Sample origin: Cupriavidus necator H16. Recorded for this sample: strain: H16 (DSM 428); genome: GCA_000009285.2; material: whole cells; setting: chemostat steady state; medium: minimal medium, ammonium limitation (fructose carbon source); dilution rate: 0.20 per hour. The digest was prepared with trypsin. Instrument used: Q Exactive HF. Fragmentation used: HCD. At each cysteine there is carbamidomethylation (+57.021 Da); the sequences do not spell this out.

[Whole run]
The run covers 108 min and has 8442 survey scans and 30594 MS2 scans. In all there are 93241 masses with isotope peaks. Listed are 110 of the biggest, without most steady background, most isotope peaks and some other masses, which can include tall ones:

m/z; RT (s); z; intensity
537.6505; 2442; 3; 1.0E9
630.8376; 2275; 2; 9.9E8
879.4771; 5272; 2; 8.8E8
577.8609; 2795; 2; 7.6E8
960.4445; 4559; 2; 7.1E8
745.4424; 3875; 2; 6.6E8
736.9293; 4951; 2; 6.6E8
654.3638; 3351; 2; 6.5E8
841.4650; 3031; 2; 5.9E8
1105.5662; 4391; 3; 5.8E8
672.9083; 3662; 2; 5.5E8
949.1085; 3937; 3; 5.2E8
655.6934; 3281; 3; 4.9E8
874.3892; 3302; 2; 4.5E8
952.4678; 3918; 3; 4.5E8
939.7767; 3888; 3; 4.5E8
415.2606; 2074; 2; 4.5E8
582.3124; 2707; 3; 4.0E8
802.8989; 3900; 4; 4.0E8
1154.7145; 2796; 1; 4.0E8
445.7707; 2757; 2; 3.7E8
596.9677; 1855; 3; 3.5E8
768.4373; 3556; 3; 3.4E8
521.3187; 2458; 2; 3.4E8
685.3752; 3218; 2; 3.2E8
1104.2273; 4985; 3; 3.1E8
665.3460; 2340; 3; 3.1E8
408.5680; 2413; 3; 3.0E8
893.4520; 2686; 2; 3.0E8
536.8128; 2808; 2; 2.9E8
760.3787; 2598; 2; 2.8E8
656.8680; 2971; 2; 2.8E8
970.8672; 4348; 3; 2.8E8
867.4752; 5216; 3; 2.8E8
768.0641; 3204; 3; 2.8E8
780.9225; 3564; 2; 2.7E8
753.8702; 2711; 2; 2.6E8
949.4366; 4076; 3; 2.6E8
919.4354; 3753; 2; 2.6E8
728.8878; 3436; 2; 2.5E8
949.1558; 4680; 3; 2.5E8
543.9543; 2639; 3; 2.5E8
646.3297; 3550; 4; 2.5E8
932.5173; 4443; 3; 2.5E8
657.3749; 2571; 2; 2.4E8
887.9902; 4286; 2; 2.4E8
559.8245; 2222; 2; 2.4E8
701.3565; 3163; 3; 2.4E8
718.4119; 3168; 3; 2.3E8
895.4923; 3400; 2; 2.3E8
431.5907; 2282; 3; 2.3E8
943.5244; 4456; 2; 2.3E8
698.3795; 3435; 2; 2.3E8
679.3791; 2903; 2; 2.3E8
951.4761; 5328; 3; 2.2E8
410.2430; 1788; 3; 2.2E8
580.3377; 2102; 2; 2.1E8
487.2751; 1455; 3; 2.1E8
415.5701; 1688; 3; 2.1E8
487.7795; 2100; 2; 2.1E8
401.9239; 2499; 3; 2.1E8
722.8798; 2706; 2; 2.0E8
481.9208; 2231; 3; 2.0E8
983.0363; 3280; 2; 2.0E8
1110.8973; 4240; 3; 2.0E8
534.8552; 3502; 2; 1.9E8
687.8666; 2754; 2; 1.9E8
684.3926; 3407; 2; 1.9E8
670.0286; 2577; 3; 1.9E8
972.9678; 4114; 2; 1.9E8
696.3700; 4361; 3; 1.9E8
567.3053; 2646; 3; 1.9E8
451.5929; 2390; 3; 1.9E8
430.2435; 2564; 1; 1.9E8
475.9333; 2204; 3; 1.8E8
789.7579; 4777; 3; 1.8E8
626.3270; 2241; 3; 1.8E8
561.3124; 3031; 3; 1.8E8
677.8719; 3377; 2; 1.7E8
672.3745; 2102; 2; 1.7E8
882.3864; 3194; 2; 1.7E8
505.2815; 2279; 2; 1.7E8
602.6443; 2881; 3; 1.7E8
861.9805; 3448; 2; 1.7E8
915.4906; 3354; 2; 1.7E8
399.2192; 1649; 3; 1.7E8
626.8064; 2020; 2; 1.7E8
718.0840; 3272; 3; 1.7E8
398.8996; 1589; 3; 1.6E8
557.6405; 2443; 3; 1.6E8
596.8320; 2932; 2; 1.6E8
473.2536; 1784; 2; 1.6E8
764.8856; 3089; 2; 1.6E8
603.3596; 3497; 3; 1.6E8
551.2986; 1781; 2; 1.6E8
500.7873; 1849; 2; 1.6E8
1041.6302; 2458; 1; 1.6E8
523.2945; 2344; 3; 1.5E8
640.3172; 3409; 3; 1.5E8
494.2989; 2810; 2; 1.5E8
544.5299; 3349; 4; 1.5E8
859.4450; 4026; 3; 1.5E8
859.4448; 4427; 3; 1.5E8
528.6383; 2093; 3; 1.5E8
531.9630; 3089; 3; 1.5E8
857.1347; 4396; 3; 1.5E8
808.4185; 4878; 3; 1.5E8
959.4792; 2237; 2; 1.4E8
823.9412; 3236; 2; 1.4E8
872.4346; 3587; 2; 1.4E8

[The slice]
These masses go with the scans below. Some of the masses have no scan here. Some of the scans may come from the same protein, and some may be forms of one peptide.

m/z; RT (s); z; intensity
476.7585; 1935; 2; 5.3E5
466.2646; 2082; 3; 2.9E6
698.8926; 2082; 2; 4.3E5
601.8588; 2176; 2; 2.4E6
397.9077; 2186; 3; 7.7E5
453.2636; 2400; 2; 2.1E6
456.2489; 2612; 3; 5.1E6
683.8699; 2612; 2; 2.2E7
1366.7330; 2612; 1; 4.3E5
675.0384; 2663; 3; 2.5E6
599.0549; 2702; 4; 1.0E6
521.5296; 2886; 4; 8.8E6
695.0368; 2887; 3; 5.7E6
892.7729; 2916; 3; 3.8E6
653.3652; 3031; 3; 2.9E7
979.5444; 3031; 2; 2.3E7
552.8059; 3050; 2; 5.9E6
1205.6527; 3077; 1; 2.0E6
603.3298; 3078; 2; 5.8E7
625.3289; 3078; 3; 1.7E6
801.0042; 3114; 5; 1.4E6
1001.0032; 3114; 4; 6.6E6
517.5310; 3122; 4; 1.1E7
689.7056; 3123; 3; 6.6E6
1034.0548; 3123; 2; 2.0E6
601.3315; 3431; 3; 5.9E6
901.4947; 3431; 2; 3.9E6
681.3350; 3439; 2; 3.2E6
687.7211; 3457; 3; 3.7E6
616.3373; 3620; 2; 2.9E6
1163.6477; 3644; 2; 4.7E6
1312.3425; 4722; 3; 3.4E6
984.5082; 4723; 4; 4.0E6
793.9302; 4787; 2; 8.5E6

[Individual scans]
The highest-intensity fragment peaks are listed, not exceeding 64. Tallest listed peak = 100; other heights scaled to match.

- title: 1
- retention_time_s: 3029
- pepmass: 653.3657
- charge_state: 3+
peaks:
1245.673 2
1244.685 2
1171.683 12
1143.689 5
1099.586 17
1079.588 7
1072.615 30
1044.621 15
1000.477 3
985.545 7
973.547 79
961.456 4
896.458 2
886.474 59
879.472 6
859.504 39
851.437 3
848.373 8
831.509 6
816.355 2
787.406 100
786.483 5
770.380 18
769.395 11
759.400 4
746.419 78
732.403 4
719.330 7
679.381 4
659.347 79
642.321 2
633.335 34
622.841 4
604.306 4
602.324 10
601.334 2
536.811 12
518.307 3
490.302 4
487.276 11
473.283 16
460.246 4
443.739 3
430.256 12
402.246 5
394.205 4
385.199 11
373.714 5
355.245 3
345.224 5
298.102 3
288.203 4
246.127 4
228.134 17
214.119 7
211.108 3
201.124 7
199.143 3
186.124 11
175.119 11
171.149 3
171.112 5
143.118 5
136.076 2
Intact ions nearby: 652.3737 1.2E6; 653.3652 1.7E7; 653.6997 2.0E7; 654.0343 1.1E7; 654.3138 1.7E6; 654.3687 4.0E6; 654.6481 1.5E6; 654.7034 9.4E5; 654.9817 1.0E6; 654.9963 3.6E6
Candidates, best first: {"RVVYDLINVVQGEANLR": "confident"}
Interpreted peaks:
- 136.08: imm Y
- 171.15: internal VV-CO
- 175.12: y1
- 186.12: internal NV-CO
- 199.14: internal VV
- 214.12: internal NV
- 228.13: internal IN
- 288.20: y2
- 355.25: b3
- 373.71: b6 2+
- 385.20: y7-H2O 2+
- 394.21: y7 2+
- 402.25: y3
- 430.26: b7 2+
- 443.74: y8 2+
- 473.28: y4
- 487.28: b8 2+
- 518.31: b4
- 536.81: b9 2+
- 601.33: y16 3+
- 602.32: y5
- 633.34: b5
- 642.32: y6-NH3
- 659.35: y6
- 746.42: b6
- 769.40: y7-H2O
- 770.38: y7-NH3
- 787.41: y7
- 831.51: a7
- 859.50: b7
- 886.47: y8
- 973.55: b8
- 985.55: y9
- 1044.62: a9
- 1072.62: b9
- 1099.59: y10
- 1143.69: a10
- 1171.68: b10
Apparently also in the isolation window: EVSLFNQPFVK (2+, m/z 654.35): y4 490.30, y6 732.40, y7 879.47, y9 1079.59

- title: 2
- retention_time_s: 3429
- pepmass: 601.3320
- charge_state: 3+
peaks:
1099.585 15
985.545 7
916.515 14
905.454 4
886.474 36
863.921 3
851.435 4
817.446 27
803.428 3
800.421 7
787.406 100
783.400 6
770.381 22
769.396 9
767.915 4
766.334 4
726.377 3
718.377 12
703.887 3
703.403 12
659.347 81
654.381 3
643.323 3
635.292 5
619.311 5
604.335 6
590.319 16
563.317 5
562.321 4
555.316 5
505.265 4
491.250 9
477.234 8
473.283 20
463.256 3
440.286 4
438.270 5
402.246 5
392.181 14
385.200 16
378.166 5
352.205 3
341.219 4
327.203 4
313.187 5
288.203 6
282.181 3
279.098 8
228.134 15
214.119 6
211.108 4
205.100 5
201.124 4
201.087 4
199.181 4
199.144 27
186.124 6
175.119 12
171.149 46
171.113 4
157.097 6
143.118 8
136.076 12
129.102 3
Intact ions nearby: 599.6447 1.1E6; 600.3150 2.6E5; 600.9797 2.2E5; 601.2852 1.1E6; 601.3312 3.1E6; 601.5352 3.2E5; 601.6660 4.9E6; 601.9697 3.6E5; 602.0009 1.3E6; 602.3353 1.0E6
Compared with scan 1, the neutral mass is about 156.10 Da lighter. Shared peaks include that scan's y2, y3, y4, y6, y7, y8, y9 and y10. Moved by the same mass: scan 1's b3 to 199.14 (b2 here), b5 to 477.23 (b4 here), b6 to 590.32 (b5 here), b7 to 703.40 (b6 here), b8 to 817.45 (b7 here).
Candidates, best first: {"VVYDLINVVQGEANLR": "confident"}
Interpreted peaks:
- 136.08: imm Y
- 171.15: a2
- 175.12: y1
- 186.12: internal NV-CO
- 199.14: b2
- 201.09: internal EA
- 214.12: internal NV
- 228.13: internal IN
- 279.10: internal YD
- 288.20: y2
- 313.19: internal NVV
- 327.20: internal INV
- 341.22: internal LIN
- 378.17: internal VYD
- 385.20: y7-H2O 2+
- 392.18: internal YDL
- 402.25: y3
- 440.29: internal LINV
- 473.28: y4
- 477.23: b4
- 491.25: internal VYDL
- 505.27: internal YDLI
- 562.32: a5
- 590.32: b5
- 654.38: y12-H2O 2+
- 659.35: y6
- 703.40: b6
- 769.40: y7-H2O
- 770.38: y7-NH3
- 787.41: y7
- 800.42: b7-NH3
- 817.45: b7
- 886.47: y8
- 916.52: b8
- 985.55: y9
- 1099.59: y10

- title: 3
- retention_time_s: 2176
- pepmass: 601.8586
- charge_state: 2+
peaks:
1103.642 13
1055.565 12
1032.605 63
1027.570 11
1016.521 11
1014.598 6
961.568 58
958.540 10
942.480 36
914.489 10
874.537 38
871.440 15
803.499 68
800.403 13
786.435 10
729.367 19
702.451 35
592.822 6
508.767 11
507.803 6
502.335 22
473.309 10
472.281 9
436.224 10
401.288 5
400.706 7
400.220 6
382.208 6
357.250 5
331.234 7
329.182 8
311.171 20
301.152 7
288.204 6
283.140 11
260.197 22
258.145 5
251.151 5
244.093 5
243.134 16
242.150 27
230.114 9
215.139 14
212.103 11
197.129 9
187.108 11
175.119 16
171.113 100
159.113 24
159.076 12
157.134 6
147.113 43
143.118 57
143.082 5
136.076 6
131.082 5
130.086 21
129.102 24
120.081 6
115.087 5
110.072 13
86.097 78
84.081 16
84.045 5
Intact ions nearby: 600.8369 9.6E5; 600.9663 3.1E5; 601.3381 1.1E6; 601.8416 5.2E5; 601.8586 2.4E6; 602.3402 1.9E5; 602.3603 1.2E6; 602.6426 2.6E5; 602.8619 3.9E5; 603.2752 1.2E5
Candidates, best first: {"VAASATTVTLIR": "confident"}
Interpreted peaks:
- 86.10: imm L/I
- 115.09: internal AA-CO
- 131.08: internal AS-CO
- 143.08: internal AA
- 143.12: a2
- 159.08: internal AS
- 171.11: b2
- 175.12: y1
- 197.13: internal TL-H2O
- 212.10: internal AAS-H2O
- 215.14: internal TL
- 230.11: internal AAS
- 242.15: b3
- 288.20: y2
- 301.15: internal AASA
- 311.17: b4-H2O
- 329.18: b4
- 382.21: b5-H2O
- 400.22: b5
- 401.29: y3
- 472.28: y9-H2O 2+
- 502.34: y4
- 507.80: y10-H2O 2+
- 702.45: y6
- 803.50: y7
- 874.54: y8
- 961.57: y9
- 1014.60: y10-H2O
- 1032.61: y10
- 1103.64: y11

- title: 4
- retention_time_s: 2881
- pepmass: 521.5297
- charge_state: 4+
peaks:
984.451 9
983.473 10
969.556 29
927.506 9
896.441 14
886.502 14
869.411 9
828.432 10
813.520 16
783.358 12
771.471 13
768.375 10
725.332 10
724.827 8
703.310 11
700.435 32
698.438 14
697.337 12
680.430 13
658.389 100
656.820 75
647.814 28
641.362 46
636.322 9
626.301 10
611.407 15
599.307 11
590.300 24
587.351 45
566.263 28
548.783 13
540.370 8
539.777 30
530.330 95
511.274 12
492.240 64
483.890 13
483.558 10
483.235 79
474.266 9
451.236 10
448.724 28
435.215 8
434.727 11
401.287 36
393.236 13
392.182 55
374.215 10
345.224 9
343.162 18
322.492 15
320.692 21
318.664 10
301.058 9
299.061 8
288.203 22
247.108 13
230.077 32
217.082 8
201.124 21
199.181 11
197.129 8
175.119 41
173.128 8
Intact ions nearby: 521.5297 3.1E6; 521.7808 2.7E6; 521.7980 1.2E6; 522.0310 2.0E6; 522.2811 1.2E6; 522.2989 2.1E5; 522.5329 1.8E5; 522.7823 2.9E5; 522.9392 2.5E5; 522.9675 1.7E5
Candidates, best first: {"RVHGGEM(+15.99)LSLTDIQEILR": "confident"}
Interpreted peaks:
- 173.13: internal LS-CO
- 175.12: y1
- 201.12: internal LS
- 217.08: internal TD
- 288.20: y2
- 318.66: b6 2+
- 320.69: y5-H2O 2+
- 392.18: b7 2+
- 393.24: b3
- 401.29: y3
- 448.72: b8 2+
- 483.24: b9-H2O 2+
- 492.24: b9 2+
- 530.33: y4
- 539.78: b10-H2O 2+
- 548.78: b10 2+
- 590.30: b11-H2O 2+
- 599.31: b11 2+
- 636.32: b6
- 641.36: y5-NH3
- 647.81: b12-H2O 2+
- 656.82: b12 2+
- 658.39: y5
- 771.47: y6
- 783.36: b7
- 886.50: y7
- 896.44: b8
- 983.47: b9

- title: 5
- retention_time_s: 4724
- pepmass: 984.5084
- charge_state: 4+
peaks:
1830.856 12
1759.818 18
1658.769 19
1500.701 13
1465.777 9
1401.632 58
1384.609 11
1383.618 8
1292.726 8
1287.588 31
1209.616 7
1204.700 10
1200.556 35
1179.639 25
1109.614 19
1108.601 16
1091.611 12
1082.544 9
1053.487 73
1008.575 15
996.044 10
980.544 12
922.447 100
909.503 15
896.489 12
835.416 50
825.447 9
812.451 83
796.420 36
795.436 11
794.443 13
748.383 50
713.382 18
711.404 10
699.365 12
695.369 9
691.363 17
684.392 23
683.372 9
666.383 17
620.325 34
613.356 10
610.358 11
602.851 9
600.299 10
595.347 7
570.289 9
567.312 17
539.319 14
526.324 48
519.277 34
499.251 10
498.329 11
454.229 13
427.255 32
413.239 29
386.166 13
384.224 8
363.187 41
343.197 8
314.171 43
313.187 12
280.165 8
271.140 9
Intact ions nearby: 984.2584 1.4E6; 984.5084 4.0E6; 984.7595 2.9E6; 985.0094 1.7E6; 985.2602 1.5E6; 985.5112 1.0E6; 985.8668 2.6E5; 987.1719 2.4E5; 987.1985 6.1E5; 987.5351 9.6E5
Candidates, best first: {"IAELVSAQPVTIQAADLAQALATGTVNSFMSSGATGVDTK selected as M+1": "confident"}
Interpreted peaks:
- 271.14: internal QAA
- 313.19: internal IQA
- 314.17: b3
- 343.20: internal TIQ
- 363.19: y3
- 384.22: internal IQAA
- 386.17: internal QAAD
- 413.24: internal AELV
- 427.26: b4
- 498.33: a5
- 519.28: y5
- 526.32: b5
- 539.32: internal PVTIQ
- 595.35: b6-H2O
- 610.36: internal PVTIQA
- 613.36: b6
- 620.33: y6
- 666.38: b7-H2O
- 684.39: b7
- 691.36: y7
- 748.38: y8
- 794.44: b8-H2O
- 812.45: b8
- 835.42: y9
- 909.50: b9
- 922.45: y10
- 1008.58: b10
- 1053.49: y11
- 1091.61: b11-H2O
- 1109.61: b11
- 1200.56: y12
- 1204.70: b12-H2O
- 1287.59: y13
- 1383.62: y14-H2O
- 1384.61: y14-NH3
- 1401.63: y14
- 1500.70: y15
- 1658.77: y17
- 1759.82: y18
- 1830.86: y19

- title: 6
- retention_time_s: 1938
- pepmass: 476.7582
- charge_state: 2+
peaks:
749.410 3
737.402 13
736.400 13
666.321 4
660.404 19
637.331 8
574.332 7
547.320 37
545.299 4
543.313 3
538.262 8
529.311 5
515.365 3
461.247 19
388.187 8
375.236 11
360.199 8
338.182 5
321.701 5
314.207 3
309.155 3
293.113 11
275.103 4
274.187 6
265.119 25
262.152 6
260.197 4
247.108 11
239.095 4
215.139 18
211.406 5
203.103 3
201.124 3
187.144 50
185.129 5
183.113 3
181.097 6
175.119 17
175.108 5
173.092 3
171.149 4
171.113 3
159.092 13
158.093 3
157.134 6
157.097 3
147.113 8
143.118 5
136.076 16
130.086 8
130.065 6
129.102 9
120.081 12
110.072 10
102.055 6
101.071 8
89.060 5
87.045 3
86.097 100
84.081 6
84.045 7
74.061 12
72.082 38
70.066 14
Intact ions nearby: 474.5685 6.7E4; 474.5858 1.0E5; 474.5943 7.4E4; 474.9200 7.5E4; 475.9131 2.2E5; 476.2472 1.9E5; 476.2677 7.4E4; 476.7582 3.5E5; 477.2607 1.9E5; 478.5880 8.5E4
Candidates, best first: {"EYLATLSR": "confident"}
Interpreted peaks:
- 74.06: imm T
- 84.05: imm E-H2O
- 86.10: imm L/I
- 102.06: a1
- 136.08: imm Y
- 158.09: y1-NH3
- 175.12: y1
- 262.15: y2
- 265.12: a2
- 275.10: b2-H2O
- 293.11: b2
- 321.70: y6-H2O 2+
- 375.24: y3
- 388.19: b3-H2O
- 529.31: y5-H2O
- 547.32: y5
- 660.40: y6
Apparently also in the isolation window: ALSHADAWLTGQR (3+, m/z 475.91): b2 185.13, y3 360.20, y4 461.25, y5 574.33, b7 666.32

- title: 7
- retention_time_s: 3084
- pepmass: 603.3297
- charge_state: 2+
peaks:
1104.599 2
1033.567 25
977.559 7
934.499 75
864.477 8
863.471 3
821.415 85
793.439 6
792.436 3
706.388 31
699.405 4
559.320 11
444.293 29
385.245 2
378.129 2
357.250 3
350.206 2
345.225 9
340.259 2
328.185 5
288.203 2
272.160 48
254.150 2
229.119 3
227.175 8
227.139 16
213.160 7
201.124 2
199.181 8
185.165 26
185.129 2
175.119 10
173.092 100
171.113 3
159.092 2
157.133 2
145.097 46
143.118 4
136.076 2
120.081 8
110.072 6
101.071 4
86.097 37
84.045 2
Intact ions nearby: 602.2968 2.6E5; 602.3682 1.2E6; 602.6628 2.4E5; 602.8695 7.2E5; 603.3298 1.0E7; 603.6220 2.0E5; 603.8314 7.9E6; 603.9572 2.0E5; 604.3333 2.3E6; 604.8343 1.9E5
Candidates, best first: {"TAVIDFDVGLR": "confident"}
Interpreted peaks:
- 86.10: imm L/I
- 120.08: imm F
- 143.12: internal AV-CO
- 145.10: a2
- 171.11: internal AV
- 173.09: b2
- 175.12: y1
- 185.17: internal VI-CO
- 201.12: internal ID-CO
- 213.16: internal VI
- 229.12: internal ID
- 254.15: b3-H2O
- 272.16: b3
- 288.20: y2
- 328.19: internal VID
- 345.23: y3
- 357.25: a4
- 378.13: internal DFD
- 385.25: b4
- 444.29: y4
- 559.32: y5
- 706.39: y6
- 821.42: y7
- 934.50: y8
- 1033.57: y9
- 1104.60: y10

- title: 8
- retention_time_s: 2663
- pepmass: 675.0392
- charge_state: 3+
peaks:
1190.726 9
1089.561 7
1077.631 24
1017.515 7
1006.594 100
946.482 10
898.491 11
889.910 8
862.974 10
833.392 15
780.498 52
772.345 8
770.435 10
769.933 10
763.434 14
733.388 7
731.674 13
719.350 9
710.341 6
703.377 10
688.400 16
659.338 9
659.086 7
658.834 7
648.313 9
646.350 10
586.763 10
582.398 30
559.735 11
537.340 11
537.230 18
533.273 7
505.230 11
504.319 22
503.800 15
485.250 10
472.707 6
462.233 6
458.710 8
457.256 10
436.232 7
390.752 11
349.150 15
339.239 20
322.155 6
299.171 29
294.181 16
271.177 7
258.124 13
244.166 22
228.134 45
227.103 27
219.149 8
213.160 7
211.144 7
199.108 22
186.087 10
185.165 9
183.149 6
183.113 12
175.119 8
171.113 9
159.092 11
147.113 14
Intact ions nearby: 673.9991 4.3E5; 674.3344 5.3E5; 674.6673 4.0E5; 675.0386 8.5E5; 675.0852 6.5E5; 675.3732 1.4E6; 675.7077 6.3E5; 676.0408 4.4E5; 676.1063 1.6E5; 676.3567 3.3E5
Candidates, best first: {"AGVAWYGQLAPEPTPLKPK": "confident"}
Interpreted peaks:
- 147.11: y1
- 159.09: imm W
- 171.11: internal VA
- 183.15: internal PL-CO
- 186.09: internal GQ
- 199.11: internal PT
- 211.14: internal PL
- 227.10: internal PE
- 228.13: b3
- 244.17: y2
- 258.12: internal AW
- 271.18: a4
- 299.17: b4
- 339.24: internal PLK
- 349.15: internal YGQ
- 390.75: y7 2+
- 457.26: a5
- 462.23: internal YGQL
- 485.25: b5
- 503.80: y9 2+
- 537.34: internal PTPLK
- 582.40: y5
- 648.31: b6
- 688.40: y13 2+
- 769.93: y14 2+
- 770.44: y14 2+ isotope
- 780.50: y7
- 833.39: b8
- 862.97: y15 2+
- 898.49: y16 2+
- 946.48: b9
- 1006.59: y9
- 1017.52: b10
- 1077.63: y10

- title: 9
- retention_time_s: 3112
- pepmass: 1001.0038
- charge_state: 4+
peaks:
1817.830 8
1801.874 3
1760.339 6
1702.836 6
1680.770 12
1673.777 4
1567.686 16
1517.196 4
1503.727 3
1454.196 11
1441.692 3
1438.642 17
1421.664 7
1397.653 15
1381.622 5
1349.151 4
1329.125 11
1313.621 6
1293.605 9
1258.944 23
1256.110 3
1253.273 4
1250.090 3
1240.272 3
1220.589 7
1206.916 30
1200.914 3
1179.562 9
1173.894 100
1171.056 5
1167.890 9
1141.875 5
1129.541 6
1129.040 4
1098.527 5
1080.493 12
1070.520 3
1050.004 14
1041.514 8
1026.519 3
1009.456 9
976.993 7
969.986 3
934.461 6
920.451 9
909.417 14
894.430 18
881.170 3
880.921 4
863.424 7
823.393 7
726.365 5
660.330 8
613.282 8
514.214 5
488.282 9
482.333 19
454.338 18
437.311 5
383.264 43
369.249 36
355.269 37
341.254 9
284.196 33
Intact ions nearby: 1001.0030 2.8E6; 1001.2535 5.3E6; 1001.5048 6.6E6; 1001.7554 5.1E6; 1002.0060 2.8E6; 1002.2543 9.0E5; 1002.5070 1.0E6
Candidates, best first: {"LIGVVPESEAVLHASNQGTPAIHLEGSDVADAYGDVVDR": "confident"}
Interpreted peaks:
- 284.20: b3
- 355.27: a4
- 369.25: internal IGVV
- 383.26: b4
- 454.34: a5
- 482.33: b5
- 488.28: y4
- 514.21: internal PESEA
- 613.28: internal PESEAV
- 660.33: y6
- 823.39: y7
- 894.43: y8
- 909.42: y17 2+
- 1009.46: y9
- 1050.00: y20 2+
- 1080.49: y10
- 1098.53: y32 3+
- 1129.04: y22 2+
- 1129.54: y22 2+ isotope
- 1173.89: y34 3+
- 1179.56: y11
- 1206.92: y35 3+
- 1250.09: y24 2+
- 1258.94: y37 3+
- 1293.61: y25 2+
- 1329.13: y26 2+
- 1381.62: y13
- 1397.65: y27 2+
- 1438.64: y14
- 1454.20: y28 2+
- 1503.73: y29 2+
- 1567.69: y15
- 1680.77: y16
- 1760.34: y34 2+
- 1817.83: y17

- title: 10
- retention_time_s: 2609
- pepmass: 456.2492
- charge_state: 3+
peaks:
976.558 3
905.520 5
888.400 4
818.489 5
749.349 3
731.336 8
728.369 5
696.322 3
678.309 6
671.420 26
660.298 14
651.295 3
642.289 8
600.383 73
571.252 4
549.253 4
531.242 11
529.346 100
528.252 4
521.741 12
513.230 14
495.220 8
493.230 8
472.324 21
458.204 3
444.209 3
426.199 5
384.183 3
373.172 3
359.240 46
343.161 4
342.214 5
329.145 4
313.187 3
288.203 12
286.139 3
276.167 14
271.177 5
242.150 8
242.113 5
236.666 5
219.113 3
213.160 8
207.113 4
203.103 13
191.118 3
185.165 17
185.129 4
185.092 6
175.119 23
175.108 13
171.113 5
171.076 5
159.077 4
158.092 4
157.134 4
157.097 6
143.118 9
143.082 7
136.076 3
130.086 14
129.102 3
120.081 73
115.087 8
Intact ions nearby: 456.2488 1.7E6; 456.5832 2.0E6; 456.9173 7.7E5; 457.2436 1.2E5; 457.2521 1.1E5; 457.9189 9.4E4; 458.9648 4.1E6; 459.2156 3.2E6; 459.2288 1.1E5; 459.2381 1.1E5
Candidates, best first: {"TTTSASFAAGLALR": "confident"}
Interpreted peaks:
- 115.09: internal AA-CO
- 120.08: imm F
- 143.08: internal AA
- 143.12: internal GL-CO
- 157.13: internal LA-CO
- 158.09: y1-NH3
- 159.08: internal SA
- 171.11: internal GL
- 175.11: a2
- 175.12: y1
- 185.09: b2-H2O
- 185.13: internal LA
- 191.12: internal FA-CO
- 203.10: b2
- 219.11: internal FA
- 236.67: y4 2+
- 242.15: internal AGL
- 271.18: y2-NH3
- 286.14: b3-H2O
- 288.20: y2
- 313.19: internal AAGL
- 342.21: y3-NH3
- 359.24: y3
- 373.17: b4-H2O
- 444.21: b5-H2O
- 472.32: y4
- 529.35: y5
- 531.24: b6-H2O
- 549.25: b6
- 600.38: y6
- 671.42: y7
- 678.31: b7-H2O
- 696.32: b7
- 749.35: b8-H2O
- 818.49: y8
- 905.52: y9
- 976.56: y10

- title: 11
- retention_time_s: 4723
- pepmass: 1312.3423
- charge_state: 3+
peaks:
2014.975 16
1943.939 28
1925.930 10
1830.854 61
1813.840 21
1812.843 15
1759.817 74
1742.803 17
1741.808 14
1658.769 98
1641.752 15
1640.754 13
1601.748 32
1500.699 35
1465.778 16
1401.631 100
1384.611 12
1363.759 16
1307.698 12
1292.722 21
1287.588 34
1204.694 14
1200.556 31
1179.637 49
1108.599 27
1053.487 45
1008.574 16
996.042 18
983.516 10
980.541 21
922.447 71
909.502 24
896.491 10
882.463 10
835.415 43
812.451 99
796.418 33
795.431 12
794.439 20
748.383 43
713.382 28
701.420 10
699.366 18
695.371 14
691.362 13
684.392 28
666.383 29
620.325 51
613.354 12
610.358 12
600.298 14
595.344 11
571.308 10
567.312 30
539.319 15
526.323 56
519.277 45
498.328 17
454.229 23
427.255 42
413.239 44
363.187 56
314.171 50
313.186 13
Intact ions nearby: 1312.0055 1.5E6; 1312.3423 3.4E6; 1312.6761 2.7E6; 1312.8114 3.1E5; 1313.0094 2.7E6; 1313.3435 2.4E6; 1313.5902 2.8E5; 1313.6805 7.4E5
Candidates, best first: {"IAELVSAQPVTIQAADLAQALATGTVNSFMSSGATGVDTK selected as M+1": "confident"}
Interpreted peaks:
- 313.19: internal IQA
- 314.17: b3
- 363.19: y3
- 413.24: internal AELV
- 427.26: b4
- 498.33: a5
- 519.28: y5
- 526.32: b5
- 539.32: internal PVTIQ
- 595.34: b6-H2O
- 610.36: internal PVTIQA
- 613.35: b6
- 620.33: y6
- 666.38: b7-H2O
- 684.39: b7
- 691.36: y7
- 748.38: y8
- 794.44: b8-H2O
- 795.43: b8-NH3
- 812.45: b8
- 835.42: y9
- 909.50: b9
- 922.45: y10
- 1008.57: b10
- 1053.49: y11
- 1200.56: y12
- 1204.69: b12-H2O
- 1287.59: y13
- 1384.61: y14-NH3
- 1401.63: y14
- 1500.70: y15
- 1601.75: y16
- 1640.75: y17-H2O
- 1641.75: y17-NH3
- 1658.77: y17
- 1741.81: y18-H2O
- 1742.80: y18-NH3
- 1759.82: y18
- 1812.84: y19-H2O
- 1813.84: y19-NH3
- 1830.85: y19
- 1925.93: y20-H2O
- 1943.94: y20
- 2014.98: y21

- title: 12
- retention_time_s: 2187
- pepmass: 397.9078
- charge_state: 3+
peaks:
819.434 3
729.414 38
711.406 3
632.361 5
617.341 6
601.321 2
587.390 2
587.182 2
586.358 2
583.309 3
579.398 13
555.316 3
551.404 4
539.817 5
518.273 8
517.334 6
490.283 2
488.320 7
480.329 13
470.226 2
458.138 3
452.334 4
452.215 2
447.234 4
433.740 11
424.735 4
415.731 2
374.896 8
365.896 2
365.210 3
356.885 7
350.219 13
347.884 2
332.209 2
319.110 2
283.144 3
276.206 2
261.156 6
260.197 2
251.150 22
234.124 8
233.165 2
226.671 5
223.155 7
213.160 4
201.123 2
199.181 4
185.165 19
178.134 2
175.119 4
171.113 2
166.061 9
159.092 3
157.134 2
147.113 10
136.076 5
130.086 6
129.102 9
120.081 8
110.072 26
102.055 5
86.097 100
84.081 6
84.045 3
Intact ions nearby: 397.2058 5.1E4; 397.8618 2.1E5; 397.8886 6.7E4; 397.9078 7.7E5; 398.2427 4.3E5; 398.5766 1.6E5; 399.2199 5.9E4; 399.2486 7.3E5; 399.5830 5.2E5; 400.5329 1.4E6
Candidates, best first: {"IVLHPN(+0.98)GSLLK": "confident"}
Interpreted peaks:
- 84.08: imm K-NH3
- 86.10: imm L/I
- 110.07: imm H
- 129.10: y1-H2O
- 130.09: y1-NH3
- 147.11: y1
- 185.17: a2
- 201.12: internal SL
- 213.16: b2
- 223.16: internal LH-CO
- 251.15: internal LH
- 260.20: y2
- 350.22: internal VLH
- 365.21: y7 2+
- 424.74: y8-H2O 2+
- 433.74: y8 2+
- 470.23: internal PN(+0.98)GSL
- 490.28: y9 2+
- 517.33: y5
- 539.82: y10 2+
- 583.31: internal PN(+0.98)GSLL
- 632.36: y6
- 711.41: y7-H2O
- 729.41: y7
- 819.43: b8

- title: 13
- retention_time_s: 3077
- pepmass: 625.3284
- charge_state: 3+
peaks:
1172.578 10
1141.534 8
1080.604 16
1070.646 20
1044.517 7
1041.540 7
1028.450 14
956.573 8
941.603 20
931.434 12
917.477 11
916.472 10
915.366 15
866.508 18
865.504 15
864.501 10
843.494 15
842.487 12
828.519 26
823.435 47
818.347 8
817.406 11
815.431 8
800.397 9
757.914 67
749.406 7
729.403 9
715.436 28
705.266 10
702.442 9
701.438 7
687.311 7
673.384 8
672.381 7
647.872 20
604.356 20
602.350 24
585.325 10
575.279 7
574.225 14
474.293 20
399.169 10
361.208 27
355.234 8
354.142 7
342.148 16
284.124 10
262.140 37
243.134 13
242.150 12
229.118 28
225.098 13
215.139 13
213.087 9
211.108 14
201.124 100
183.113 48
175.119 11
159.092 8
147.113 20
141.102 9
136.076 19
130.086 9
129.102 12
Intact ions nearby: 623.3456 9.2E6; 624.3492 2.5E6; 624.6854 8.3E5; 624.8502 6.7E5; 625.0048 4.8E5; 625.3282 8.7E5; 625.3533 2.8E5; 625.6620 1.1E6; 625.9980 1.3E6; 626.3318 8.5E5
Candidates, best first: {"EVMGYSHEILLQIVDK": "confident"}
Interpreted peaks:
- 129.10: y1-H2O
- 130.09: y1-NH3
- 136.08: imm Y
- 147.11: y1
- 201.12: a2
- 211.11: b2-H2O
- 215.14: internal EI-CO
- 225.10: internal SH
- 229.12: b2
- 242.15: internal LQ
- 243.13: internal EI
- 262.14: y2
- 342.15: b3-H2O
- 354.14: internal SHE
- 355.23: internal LLQ
- 361.21: y3
- 399.17: b4-H2O
- 474.29: y4
- 585.33: y5-NH3
- 602.35: y5
- 604.36: y10 2+
- 647.87: y11 2+
- 715.44: y6
- 729.40: y12 2+
- 749.41: y13-NH3 2+
- 757.91: y13 2+
- 823.44: y14 2+
- 828.52: y7
- 915.37: b8-H2O
- 941.60: y8
- 1028.45: b9-H2O
- 1070.65: y9
- 1141.53: b10-H2O

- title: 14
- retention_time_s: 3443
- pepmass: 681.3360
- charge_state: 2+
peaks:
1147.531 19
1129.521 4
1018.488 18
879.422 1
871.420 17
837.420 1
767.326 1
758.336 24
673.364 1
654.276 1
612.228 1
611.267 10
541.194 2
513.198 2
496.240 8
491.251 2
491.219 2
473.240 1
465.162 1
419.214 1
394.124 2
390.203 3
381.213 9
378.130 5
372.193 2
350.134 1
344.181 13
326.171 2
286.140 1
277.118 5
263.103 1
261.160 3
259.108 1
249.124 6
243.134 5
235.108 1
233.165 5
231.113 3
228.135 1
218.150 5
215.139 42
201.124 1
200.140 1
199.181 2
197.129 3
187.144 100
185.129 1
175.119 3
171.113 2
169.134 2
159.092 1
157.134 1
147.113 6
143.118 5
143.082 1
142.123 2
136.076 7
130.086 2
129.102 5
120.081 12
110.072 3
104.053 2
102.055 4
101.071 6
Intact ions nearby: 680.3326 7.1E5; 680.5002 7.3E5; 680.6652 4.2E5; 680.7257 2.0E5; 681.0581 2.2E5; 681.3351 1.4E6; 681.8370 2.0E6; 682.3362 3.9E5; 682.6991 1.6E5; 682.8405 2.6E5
Candidates, best first: {"TLEFLFDDYAK": "confident"}
Interpreted peaks:
- 102.06: imm E
- 120.08: imm F
- 129.10: y1-H2O
- 130.09: y1-NH3
- 136.08: imm Y
- 147.11: y1
- 187.14: a2
- 197.13: b2-H2O
- 200.14: y2-H2O
- 201.12: y2-NH3
- 215.14: b2
- 218.15: y2
- 233.17: internal FL-CO
- 235.11: internal YA
- 243.13: internal LE
- 249.12: internal EF-CO
- 259.11: internal EF-H2O
- 261.16: internal FL
- 263.10: internal FD
- 277.12: internal EF
- 326.17: b3-H2O
- 344.18: b3
- 350.13: internal DYA
- 372.19: internal LEF-H2O
- 378.13: internal FDD
- 381.21: y3
- 390.20: internal LEF
- 394.12: internal DDY
- 465.16: internal DDYA
- 473.24: b4-H2O
- 491.25: b4
- 496.24: y4
- 541.19: internal FDDY
- 611.27: y5
- 758.34: y6
- 871.42: y7
- 1018.49: y8
- 1129.52: y9-H2O
- 1147.53: y9

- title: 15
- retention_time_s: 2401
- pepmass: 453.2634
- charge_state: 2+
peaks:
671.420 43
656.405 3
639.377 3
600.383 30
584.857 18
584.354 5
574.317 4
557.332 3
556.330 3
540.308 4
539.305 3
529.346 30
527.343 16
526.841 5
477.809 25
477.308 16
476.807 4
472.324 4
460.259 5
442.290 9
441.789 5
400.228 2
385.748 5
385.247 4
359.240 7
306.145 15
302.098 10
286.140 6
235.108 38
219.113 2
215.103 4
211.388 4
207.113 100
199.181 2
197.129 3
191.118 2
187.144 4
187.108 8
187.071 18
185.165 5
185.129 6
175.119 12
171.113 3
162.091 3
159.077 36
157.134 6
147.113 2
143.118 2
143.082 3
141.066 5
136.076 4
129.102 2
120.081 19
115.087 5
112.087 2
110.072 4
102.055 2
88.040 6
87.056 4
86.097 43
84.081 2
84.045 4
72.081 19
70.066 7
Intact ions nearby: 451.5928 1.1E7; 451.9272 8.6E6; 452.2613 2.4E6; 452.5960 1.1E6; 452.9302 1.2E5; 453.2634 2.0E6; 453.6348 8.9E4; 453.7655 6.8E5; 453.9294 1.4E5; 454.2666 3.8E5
Against scan 10, this peptide measures about 461.21 Da lighter. The peaks in common include scan 10's y1, y3, y4, y5, y6 and y7. Shifted by that mass: that scan's b7 to 235.11 (b2 here).
Candidates, best first: {"SFAAGLALR": "confident"}
Interpreted peaks:
- 86.10: imm L/I
- 112.09: imm R-NH3
- 115.09: internal AA-CO
- 120.08: imm F
- 143.08: internal AA
- 143.12: internal GL-CO
- 157.13: internal LA-CO
- 171.11: internal GL
- 175.12: y1
- 185.13: internal LA
- 191.12: internal FA-CO
- 207.11: a2
- 219.11: internal FA
- 235.11: b2
- 306.15: b3
- 359.24: y3
- 472.32: y4
- 529.35: y5
- 600.38: y6
- 671.42: y7

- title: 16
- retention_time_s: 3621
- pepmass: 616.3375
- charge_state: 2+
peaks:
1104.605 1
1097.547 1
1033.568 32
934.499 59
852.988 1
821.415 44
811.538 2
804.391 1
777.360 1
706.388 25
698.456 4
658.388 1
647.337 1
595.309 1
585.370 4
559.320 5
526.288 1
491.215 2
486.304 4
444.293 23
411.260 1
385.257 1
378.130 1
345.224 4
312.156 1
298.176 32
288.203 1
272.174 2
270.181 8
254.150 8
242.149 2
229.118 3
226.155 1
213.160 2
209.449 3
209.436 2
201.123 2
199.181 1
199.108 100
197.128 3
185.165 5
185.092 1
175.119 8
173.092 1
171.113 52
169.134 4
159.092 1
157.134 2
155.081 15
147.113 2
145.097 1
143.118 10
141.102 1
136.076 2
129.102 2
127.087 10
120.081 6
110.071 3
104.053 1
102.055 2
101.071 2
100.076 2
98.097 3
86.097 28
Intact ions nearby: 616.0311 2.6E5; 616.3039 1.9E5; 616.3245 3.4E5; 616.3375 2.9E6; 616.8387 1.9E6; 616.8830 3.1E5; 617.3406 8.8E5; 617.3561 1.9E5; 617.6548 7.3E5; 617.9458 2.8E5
Relative to scan 7, this peptide measures about 26.02 Da heavier. Recurring here: that scan's y3, y4, y5, y6, y7, y8, y9 and y10. Shifted by that mass: that scan's b2 to 199.11, b3 to 298.18, b4 to 411.26.
Candidates, best first: {"(+26.02)-TAVIDFDVGLR": "fairly confident"}
Interpreted peaks:
- 86.10: imm L/I
- 100.08: a1
- 120.08: imm F
- 171.11: a2
- 175.12: y1
- 185.17: internal VI-CO
- 199.11: b2
- 201.12: internal ID-CO
- 213.16: internal VI
- 229.12: internal ID
- 270.18: a3
- 288.20: y2
- 298.18: b3
- 345.22: y3
- 378.13: internal DFD
- 411.26: b4
- 444.29: y4
- 491.22: internal IDFD
- 526.29: b5
- 559.32: y5
- 706.39: y6
- 804.39: y7-NH3
- 821.42: y7
- 934.50: y8
- 1033.57: y9
- 1104.61: y10

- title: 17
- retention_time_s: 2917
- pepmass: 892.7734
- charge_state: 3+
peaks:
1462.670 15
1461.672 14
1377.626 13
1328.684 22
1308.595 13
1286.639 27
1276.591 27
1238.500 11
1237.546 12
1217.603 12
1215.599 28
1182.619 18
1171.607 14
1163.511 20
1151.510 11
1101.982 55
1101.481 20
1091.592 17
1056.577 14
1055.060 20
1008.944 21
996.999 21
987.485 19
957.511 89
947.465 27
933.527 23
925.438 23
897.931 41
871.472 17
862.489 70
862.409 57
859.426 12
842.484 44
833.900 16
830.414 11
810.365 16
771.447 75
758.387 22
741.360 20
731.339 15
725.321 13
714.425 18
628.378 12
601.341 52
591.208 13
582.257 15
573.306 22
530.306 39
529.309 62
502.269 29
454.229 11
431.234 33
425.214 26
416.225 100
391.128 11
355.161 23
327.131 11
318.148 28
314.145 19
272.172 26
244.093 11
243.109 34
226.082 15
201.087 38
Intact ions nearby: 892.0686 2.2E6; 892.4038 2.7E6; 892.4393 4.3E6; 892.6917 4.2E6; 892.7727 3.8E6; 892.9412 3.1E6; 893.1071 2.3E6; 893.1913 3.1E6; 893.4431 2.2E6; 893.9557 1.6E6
Candidates, best first: {"NQASVAHPNEDLLDDVDAGLAVNAAR selected as M+1": "confident"}
Interpreted peaks:
- 226.08: b2-NH3
- 243.11: b2
- 244.09: internal DAG
- 314.15: b3
- 431.23: y4
- 530.31: y5
- 582.26: b11 2+
- 601.34: y6
- 714.43: y7
- 771.45: y8
- 810.37: b15 2+
- 842.48: y9
- 957.51: y10
- 1056.58: y11
- 1163.51: b11
- 1171.61: y12
- 1276.59: b12
- 1286.64: y13

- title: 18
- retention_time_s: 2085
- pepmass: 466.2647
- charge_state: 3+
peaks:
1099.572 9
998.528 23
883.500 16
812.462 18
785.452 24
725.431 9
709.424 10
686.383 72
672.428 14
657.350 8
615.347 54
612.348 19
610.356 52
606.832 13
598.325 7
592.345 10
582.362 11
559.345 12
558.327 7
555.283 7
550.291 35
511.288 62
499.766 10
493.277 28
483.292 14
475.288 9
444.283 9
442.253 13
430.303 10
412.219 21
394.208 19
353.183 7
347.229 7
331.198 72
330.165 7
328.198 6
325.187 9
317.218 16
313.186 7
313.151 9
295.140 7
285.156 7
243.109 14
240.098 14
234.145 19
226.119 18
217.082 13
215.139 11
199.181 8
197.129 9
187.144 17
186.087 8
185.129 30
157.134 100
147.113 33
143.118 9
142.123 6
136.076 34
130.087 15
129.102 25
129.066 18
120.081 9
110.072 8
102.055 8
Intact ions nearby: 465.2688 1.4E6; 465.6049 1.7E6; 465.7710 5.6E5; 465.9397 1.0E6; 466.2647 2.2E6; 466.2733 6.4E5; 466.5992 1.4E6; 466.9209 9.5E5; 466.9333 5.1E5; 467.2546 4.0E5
Candidates, best first: {"ALLTDASLHNTLK": "confident"}
Interpreted peaks:
- 110.07: imm H
- 129.10: y1-H2O
- 130.09: y1-NH3
- 147.11: y1
- 157.13: a2
- 185.13: b2
- 330.17: internal LTD
- 442.25: y8 2+
- 475.29: y4
- 499.77: y9 2+
- 550.29: y10 2+
- 598.33: y11-NH3 2+
- 606.83: y11 2+
- 612.35: y5
- 725.43: y6
- 812.46: y7
- 883.50: y8
- 998.53: y9
- 1099.57: y10
Apparently also in the isolation window: VPAGSVVVAGNLPSK (3+, m/z 465.61): b2 197.13, y2 234.15, b4 325.19, y3 331.20, b5 412.22, y4 444.28, b6 511.29, y5 558.33, b7 610.36, y6 615.35, y7 686.38, b8 709.42, y8 785.45

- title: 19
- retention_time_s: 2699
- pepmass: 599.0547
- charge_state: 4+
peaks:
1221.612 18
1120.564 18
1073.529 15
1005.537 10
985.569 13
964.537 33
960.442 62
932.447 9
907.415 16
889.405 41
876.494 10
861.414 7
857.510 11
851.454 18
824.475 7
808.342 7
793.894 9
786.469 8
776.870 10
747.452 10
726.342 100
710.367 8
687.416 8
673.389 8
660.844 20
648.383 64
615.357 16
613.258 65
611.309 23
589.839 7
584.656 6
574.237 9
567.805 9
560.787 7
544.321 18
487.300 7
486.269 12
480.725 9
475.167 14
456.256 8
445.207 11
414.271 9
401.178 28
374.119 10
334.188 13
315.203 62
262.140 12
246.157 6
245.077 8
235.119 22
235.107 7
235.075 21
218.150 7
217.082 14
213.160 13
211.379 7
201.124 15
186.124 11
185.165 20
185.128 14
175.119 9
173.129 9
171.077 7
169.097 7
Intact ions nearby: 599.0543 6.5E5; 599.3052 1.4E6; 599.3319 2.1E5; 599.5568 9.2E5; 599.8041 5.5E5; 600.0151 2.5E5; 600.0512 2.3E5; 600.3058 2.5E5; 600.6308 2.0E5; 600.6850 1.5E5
Candidates, best first: {"REDPDLYAIVTDEEVPHVPAK": "confident"}
Interpreted peaks:
- 169.10: internal PA
- 185.13: internal AI
- 185.17: internal IV-CO
- 201.12: y2-NH3
- 213.16: internal IV
- 217.08: internal TD
- 218.15: y2
- 235.11: internal YA
- 235.12: internal PH
- 245.08: internal ED
- 315.20: y3
- 334.19: internal VPH
- 374.12: internal DEE
- 401.18: b3
- 414.27: y4
- 445.21: b7 2+
- 475.17: internal TDEE
- 480.73: b8 2+
- 560.79: y10 2+
- 611.31: y11 2+
- 613.26: b5
- 648.38: y6
- 660.84: y12 2+
- 726.34: b6
- 747.45: y7
- 861.41: a7
- 876.49: y8
- 889.41: b7
- 932.45: a8
- 960.44: b8
- 1005.54: y9
- 1073.53: b9
- 1120.56: y10
- 1221.61: y11
Apparently also in the isolation window: NVQALVENLAK (2+, m/z 599.84): y6 673.39, y7 786.47, y8 857.51, y9 985.57

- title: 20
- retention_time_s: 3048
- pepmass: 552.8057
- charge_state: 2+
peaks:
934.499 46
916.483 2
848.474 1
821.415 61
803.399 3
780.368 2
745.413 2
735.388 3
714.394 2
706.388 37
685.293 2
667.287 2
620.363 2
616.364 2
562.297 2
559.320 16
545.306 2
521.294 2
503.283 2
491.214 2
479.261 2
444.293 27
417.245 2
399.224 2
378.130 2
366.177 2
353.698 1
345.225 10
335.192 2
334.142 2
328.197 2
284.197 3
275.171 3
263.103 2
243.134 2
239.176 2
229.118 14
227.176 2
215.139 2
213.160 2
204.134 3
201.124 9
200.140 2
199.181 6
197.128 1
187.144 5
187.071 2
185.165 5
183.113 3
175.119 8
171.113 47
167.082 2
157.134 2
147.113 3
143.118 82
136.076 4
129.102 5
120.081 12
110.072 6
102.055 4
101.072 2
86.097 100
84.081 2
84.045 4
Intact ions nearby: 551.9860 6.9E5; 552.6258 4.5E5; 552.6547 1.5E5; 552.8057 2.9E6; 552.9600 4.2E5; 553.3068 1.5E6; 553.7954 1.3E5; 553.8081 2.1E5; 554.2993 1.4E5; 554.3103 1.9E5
Against scan 7, this peptide measures about 101.05 Da lighter. Recurring here: that scan's y1, y3, y4, y5, y6, y7 and y8. Shifted by that mass: scan 7's b3 to 171.11 (b2 here), b4 to 284.20 (b3 here).
Candidates, best first: {"AVIDFDVGLR": "confident"}
Interpreted peaks:
- 86.10: imm L/I
- 120.08: imm F
- 143.12: a2
- 171.11: b2
- 175.12: y1
- 185.17: internal VI-CO
- 201.12: internal ID-CO
- 213.16: internal VI
- 229.12: internal ID
- 263.10: internal DF
- 284.20: b3
- 328.20: y3-NH3
- 345.23: y3
- 353.70: y6 2+
- 378.13: internal DFD
- 399.22: b4
- 444.29: y4
- 491.21: internal IDFD
- 559.32: y5
- 706.39: y6
- 803.40: y7-H2O
- 821.42: y7
- 916.48: y8-H2O
- 934.50: y8

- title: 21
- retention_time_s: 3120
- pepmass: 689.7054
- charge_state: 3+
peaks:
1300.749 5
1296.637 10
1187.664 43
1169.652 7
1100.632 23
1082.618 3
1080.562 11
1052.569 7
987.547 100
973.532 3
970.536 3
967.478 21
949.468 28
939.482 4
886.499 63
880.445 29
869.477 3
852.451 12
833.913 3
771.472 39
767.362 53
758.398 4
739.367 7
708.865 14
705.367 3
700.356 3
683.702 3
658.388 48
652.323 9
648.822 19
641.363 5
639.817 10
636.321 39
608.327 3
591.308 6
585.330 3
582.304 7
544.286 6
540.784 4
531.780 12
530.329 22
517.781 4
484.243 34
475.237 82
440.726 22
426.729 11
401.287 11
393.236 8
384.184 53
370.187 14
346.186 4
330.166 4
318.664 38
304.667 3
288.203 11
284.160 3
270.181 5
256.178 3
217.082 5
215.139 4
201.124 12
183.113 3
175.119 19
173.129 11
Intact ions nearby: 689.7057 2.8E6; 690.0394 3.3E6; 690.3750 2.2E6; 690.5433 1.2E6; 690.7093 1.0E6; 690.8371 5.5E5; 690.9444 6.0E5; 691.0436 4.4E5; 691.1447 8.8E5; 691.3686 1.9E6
Relative to scan 4, the neutral mass is about 16.00 Da lighter. Shared peaks include scan 4's b6 2+, y1, y2, y3, y4, y5, y6 and y7. Moved by the same mass, divided by the ion's charge: that scan's b7 to 767.36, b7 2+ to 384.18, b8 to 880.45, b8 2+ to 440.73, b9 to 967.48.
Candidates, best first: {"RVHGGEMLSLTDIQEILR": "confident"}
Interpreted peaks:
- 173.13: internal LS-CO
- 175.12: y1
- 183.11: internal LS-H2O
- 201.12: internal LS
- 215.14: internal LT
- 217.08: internal TD
- 256.18: b2
- 288.20: y2
- 318.66: b6 2+
- 330.17: internal LTD
- 384.18: b7 2+
- 393.24: b3
- 401.29: y3
- 440.73: b8 2+
- 475.24: b9-H2O 2+
- 484.24: b9 2+
- 530.33: y4
- 531.78: b10-H2O 2+
- 540.78: b10 2+
- 582.30: b11-H2O 2+
- 585.33: y10-H2O 2+
- 591.31: b11 2+
- 608.33: a6
- 636.32: b6
- 639.82: b12-H2O 2+
- 641.36: y5-NH3
- 648.82: b12 2+
- 658.39: y5
- 683.70: precursor-H2O 3+
- 705.37: b13 2+
- 739.37: a7
- 767.36: b7
- 771.47: y6
- 833.91: b15 2+
- 852.45: a8
- 869.48: y7-NH3
- 880.45: b8
- 886.50: y7
- 939.48: a9
- 949.47: b9-H2O
- 967.48: b9
- 987.55: y8
- 1052.57: a10
- 1080.56: b10
- 1082.62: y9-H2O
- 1100.63: y9
- 1169.65: y10-H2O
- 1187.66: y10
- 1296.64: b12
- 1300.75: y11

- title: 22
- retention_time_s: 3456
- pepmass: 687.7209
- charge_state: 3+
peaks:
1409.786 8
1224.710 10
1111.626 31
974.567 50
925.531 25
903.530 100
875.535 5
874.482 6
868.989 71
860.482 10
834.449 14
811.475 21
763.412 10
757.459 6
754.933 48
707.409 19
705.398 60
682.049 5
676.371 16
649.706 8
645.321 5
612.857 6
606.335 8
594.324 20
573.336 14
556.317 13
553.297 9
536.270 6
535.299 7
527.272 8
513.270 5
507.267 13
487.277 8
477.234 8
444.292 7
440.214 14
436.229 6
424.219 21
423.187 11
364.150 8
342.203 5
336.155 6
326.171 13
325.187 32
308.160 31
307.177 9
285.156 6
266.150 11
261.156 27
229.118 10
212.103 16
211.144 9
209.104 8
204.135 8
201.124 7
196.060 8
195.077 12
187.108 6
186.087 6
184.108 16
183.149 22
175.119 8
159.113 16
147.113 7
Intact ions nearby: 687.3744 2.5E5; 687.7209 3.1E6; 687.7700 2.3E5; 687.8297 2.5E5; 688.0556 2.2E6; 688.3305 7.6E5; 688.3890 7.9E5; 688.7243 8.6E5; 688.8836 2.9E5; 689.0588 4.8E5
Candidates, best first: {"NPIDLVGQLHAPVLGLYGGK": "confident"}
Interpreted peaks:
- 147.11: y1
- 183.15: internal PI-CO
- 184.11: a2
- 186.09: internal GQ
- 187.11: y2-NH3
- 195.08: b2-NH3
- 201.12: internal ID-CO
- 204.14: y2
- 209.10: internal HA
- 211.14: internal PI
- 212.10: b2
- 229.12: internal ID
- 261.16: y3
- 285.16: internal VGQ
- 307.18: b3-H2O
- 308.16: b3-NH3
- 325.19: b3
- 326.17: internal PID
- 342.20: internal IDL
- 423.19: b4-NH3
- 424.22: y4
- 436.23: internal GQLH
- 440.21: b4
- 535.30: b10-H2O 2+
- 536.27: b5-NH3
- 553.30: b5
- 556.32: y11 2+
- 594.32: y6
- 612.86: y12 2+
- 649.71: y19 3+
- 682.05: precursor-NH3 3+
- 705.40: y14 2+
- 707.41: y7
- 754.93: y15 2+
- 811.48: y16 2+
- 860.48: y17-NH3 2+
- 868.99: y17 2+
- 903.53: y9
- 925.53: y18 2+
- 974.57: y10
- 1111.63: y11
- 1224.71: y12
- 1409.79: y14

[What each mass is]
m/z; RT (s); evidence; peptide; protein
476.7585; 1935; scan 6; EYLATLSR; C4-dicarboxylate ABC transporter substrate-binding protein (Q0KBI1)
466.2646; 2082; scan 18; ALLTDASLHNTLK; PHG148
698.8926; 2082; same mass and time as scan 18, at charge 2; ALLTDASLHNTLK; PHG148
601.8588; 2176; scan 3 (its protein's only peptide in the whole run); VAASATTVTLIR; pfs (rests on one peptide)
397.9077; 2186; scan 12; IVLHPN(+0.98)GSLLK; C4-dicarboxylate ABC transporter substrate-binding protein (Q0KBI1)
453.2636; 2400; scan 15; SFAAGLALR; minD
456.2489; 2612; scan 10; TTTSASFAAGLALR; minD
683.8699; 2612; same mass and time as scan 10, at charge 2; TTTSASFAAGLALR; minD
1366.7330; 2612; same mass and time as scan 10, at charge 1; TTTSASFAAGLALR; minD
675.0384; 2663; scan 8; AGVAWYGQLAPEPTPLKPK; Dienelactone hydrolase family protein (Q0K853)
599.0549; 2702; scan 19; REDPDLYAIVTDEEVPHVPAK; PHG148
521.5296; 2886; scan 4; RVHGGEM(+15.99)LSLTDIQEILR; minD
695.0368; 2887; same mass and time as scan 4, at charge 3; RVHGGEM(+15.99)LSLTDIQEILR; minD
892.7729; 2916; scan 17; NQASVAHPNEDLLDDVDAGLAVNAAR selected as M+1; PHG148
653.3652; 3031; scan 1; RVVYDLINVVQGEANLR; minD
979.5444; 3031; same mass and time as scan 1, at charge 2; RVVYDLINVVQGEANLR; minD
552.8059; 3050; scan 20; AVIDFDVGLR; minD
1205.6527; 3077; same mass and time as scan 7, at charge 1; TAVIDFDVGLR; minD
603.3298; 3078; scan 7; TAVIDFDVGLR; minD
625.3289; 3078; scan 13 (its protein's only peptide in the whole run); EVMGYSHEILLQIVDK; ABC-type transporter, periplasmic component: PAAT family (Q0KDK3) (rests on one peptide)
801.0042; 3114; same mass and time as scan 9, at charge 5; LIGVVPESEAVLHASNQGTPAIHLEGSDVADAYGDVVDR; minD
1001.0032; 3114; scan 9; LIGVVPESEAVLHASNQGTPAIHLEGSDVADAYGDVVDR; minD
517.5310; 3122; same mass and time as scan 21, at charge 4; RVHGGEMLSLTDIQEILR; minD
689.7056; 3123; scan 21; RVHGGEMLSLTDIQEILR; minD
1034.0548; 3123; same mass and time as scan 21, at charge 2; RVHGGEMLSLTDIQEILR; minD
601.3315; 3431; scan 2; VVYDLINVVQGEANLR; minD
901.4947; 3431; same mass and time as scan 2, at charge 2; VVYDLINVVQGEANLR; minD
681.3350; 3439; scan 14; TLEFLFDDYAK; PHG148
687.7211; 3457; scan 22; NPIDLVGQLHAPVLGLYGGK; Dienelactone hydrolase family protein (Q0K853)
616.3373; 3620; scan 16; (+26.02)-TAVIDFDVGLR; minD
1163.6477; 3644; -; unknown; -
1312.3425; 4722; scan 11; IAELVSAQPVTIQAADLAQALATGTVNSFMSSGATGVDTK selected as M+1; C4-dicarboxylate ABC transporter substrate-binding protein (Q0KBI1)
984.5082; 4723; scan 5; IAELVSAQPVTIQAADLAQALATGTVNSFMSSGATGVDTK selected as M+1; C4-dicarboxylate ABC transporter substrate-binding protein (Q0KBI1)
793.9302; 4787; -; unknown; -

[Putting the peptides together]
- Scans 1, 2, 4, 7, 9, 10, 15, 16, 20 and 21: 8 peptides of Septum site-determining protein MinD (minD, Q0KFI4). These scans cover residues 17-30, 34-44, 55-71, 187-204 and 207-245 of its 271 residues.
- Scans 5, 6, 11 and 12: 3 peptides of C4-dicarboxylate ABC transporter substrate-binding protein (H16_A1508, Q0KBI1). These scans cover residues 57-67, 172-211 and 270-277 of its 321 residues.
- Scans 8 and 22: 2 peptides of Dienelactone hydrolase family protein (H16_A2739, Q0K853). These scans cover residues 185-223 of its 292 residues.
- Scans 14, 17, 18 and 19: 4 peptides of Abortive infection protein-like C-terminal domain-containing protein (PHG148, Q7WXI6). These scans cover residues 71-81, 85-118 and 219-244 of its 256 residues.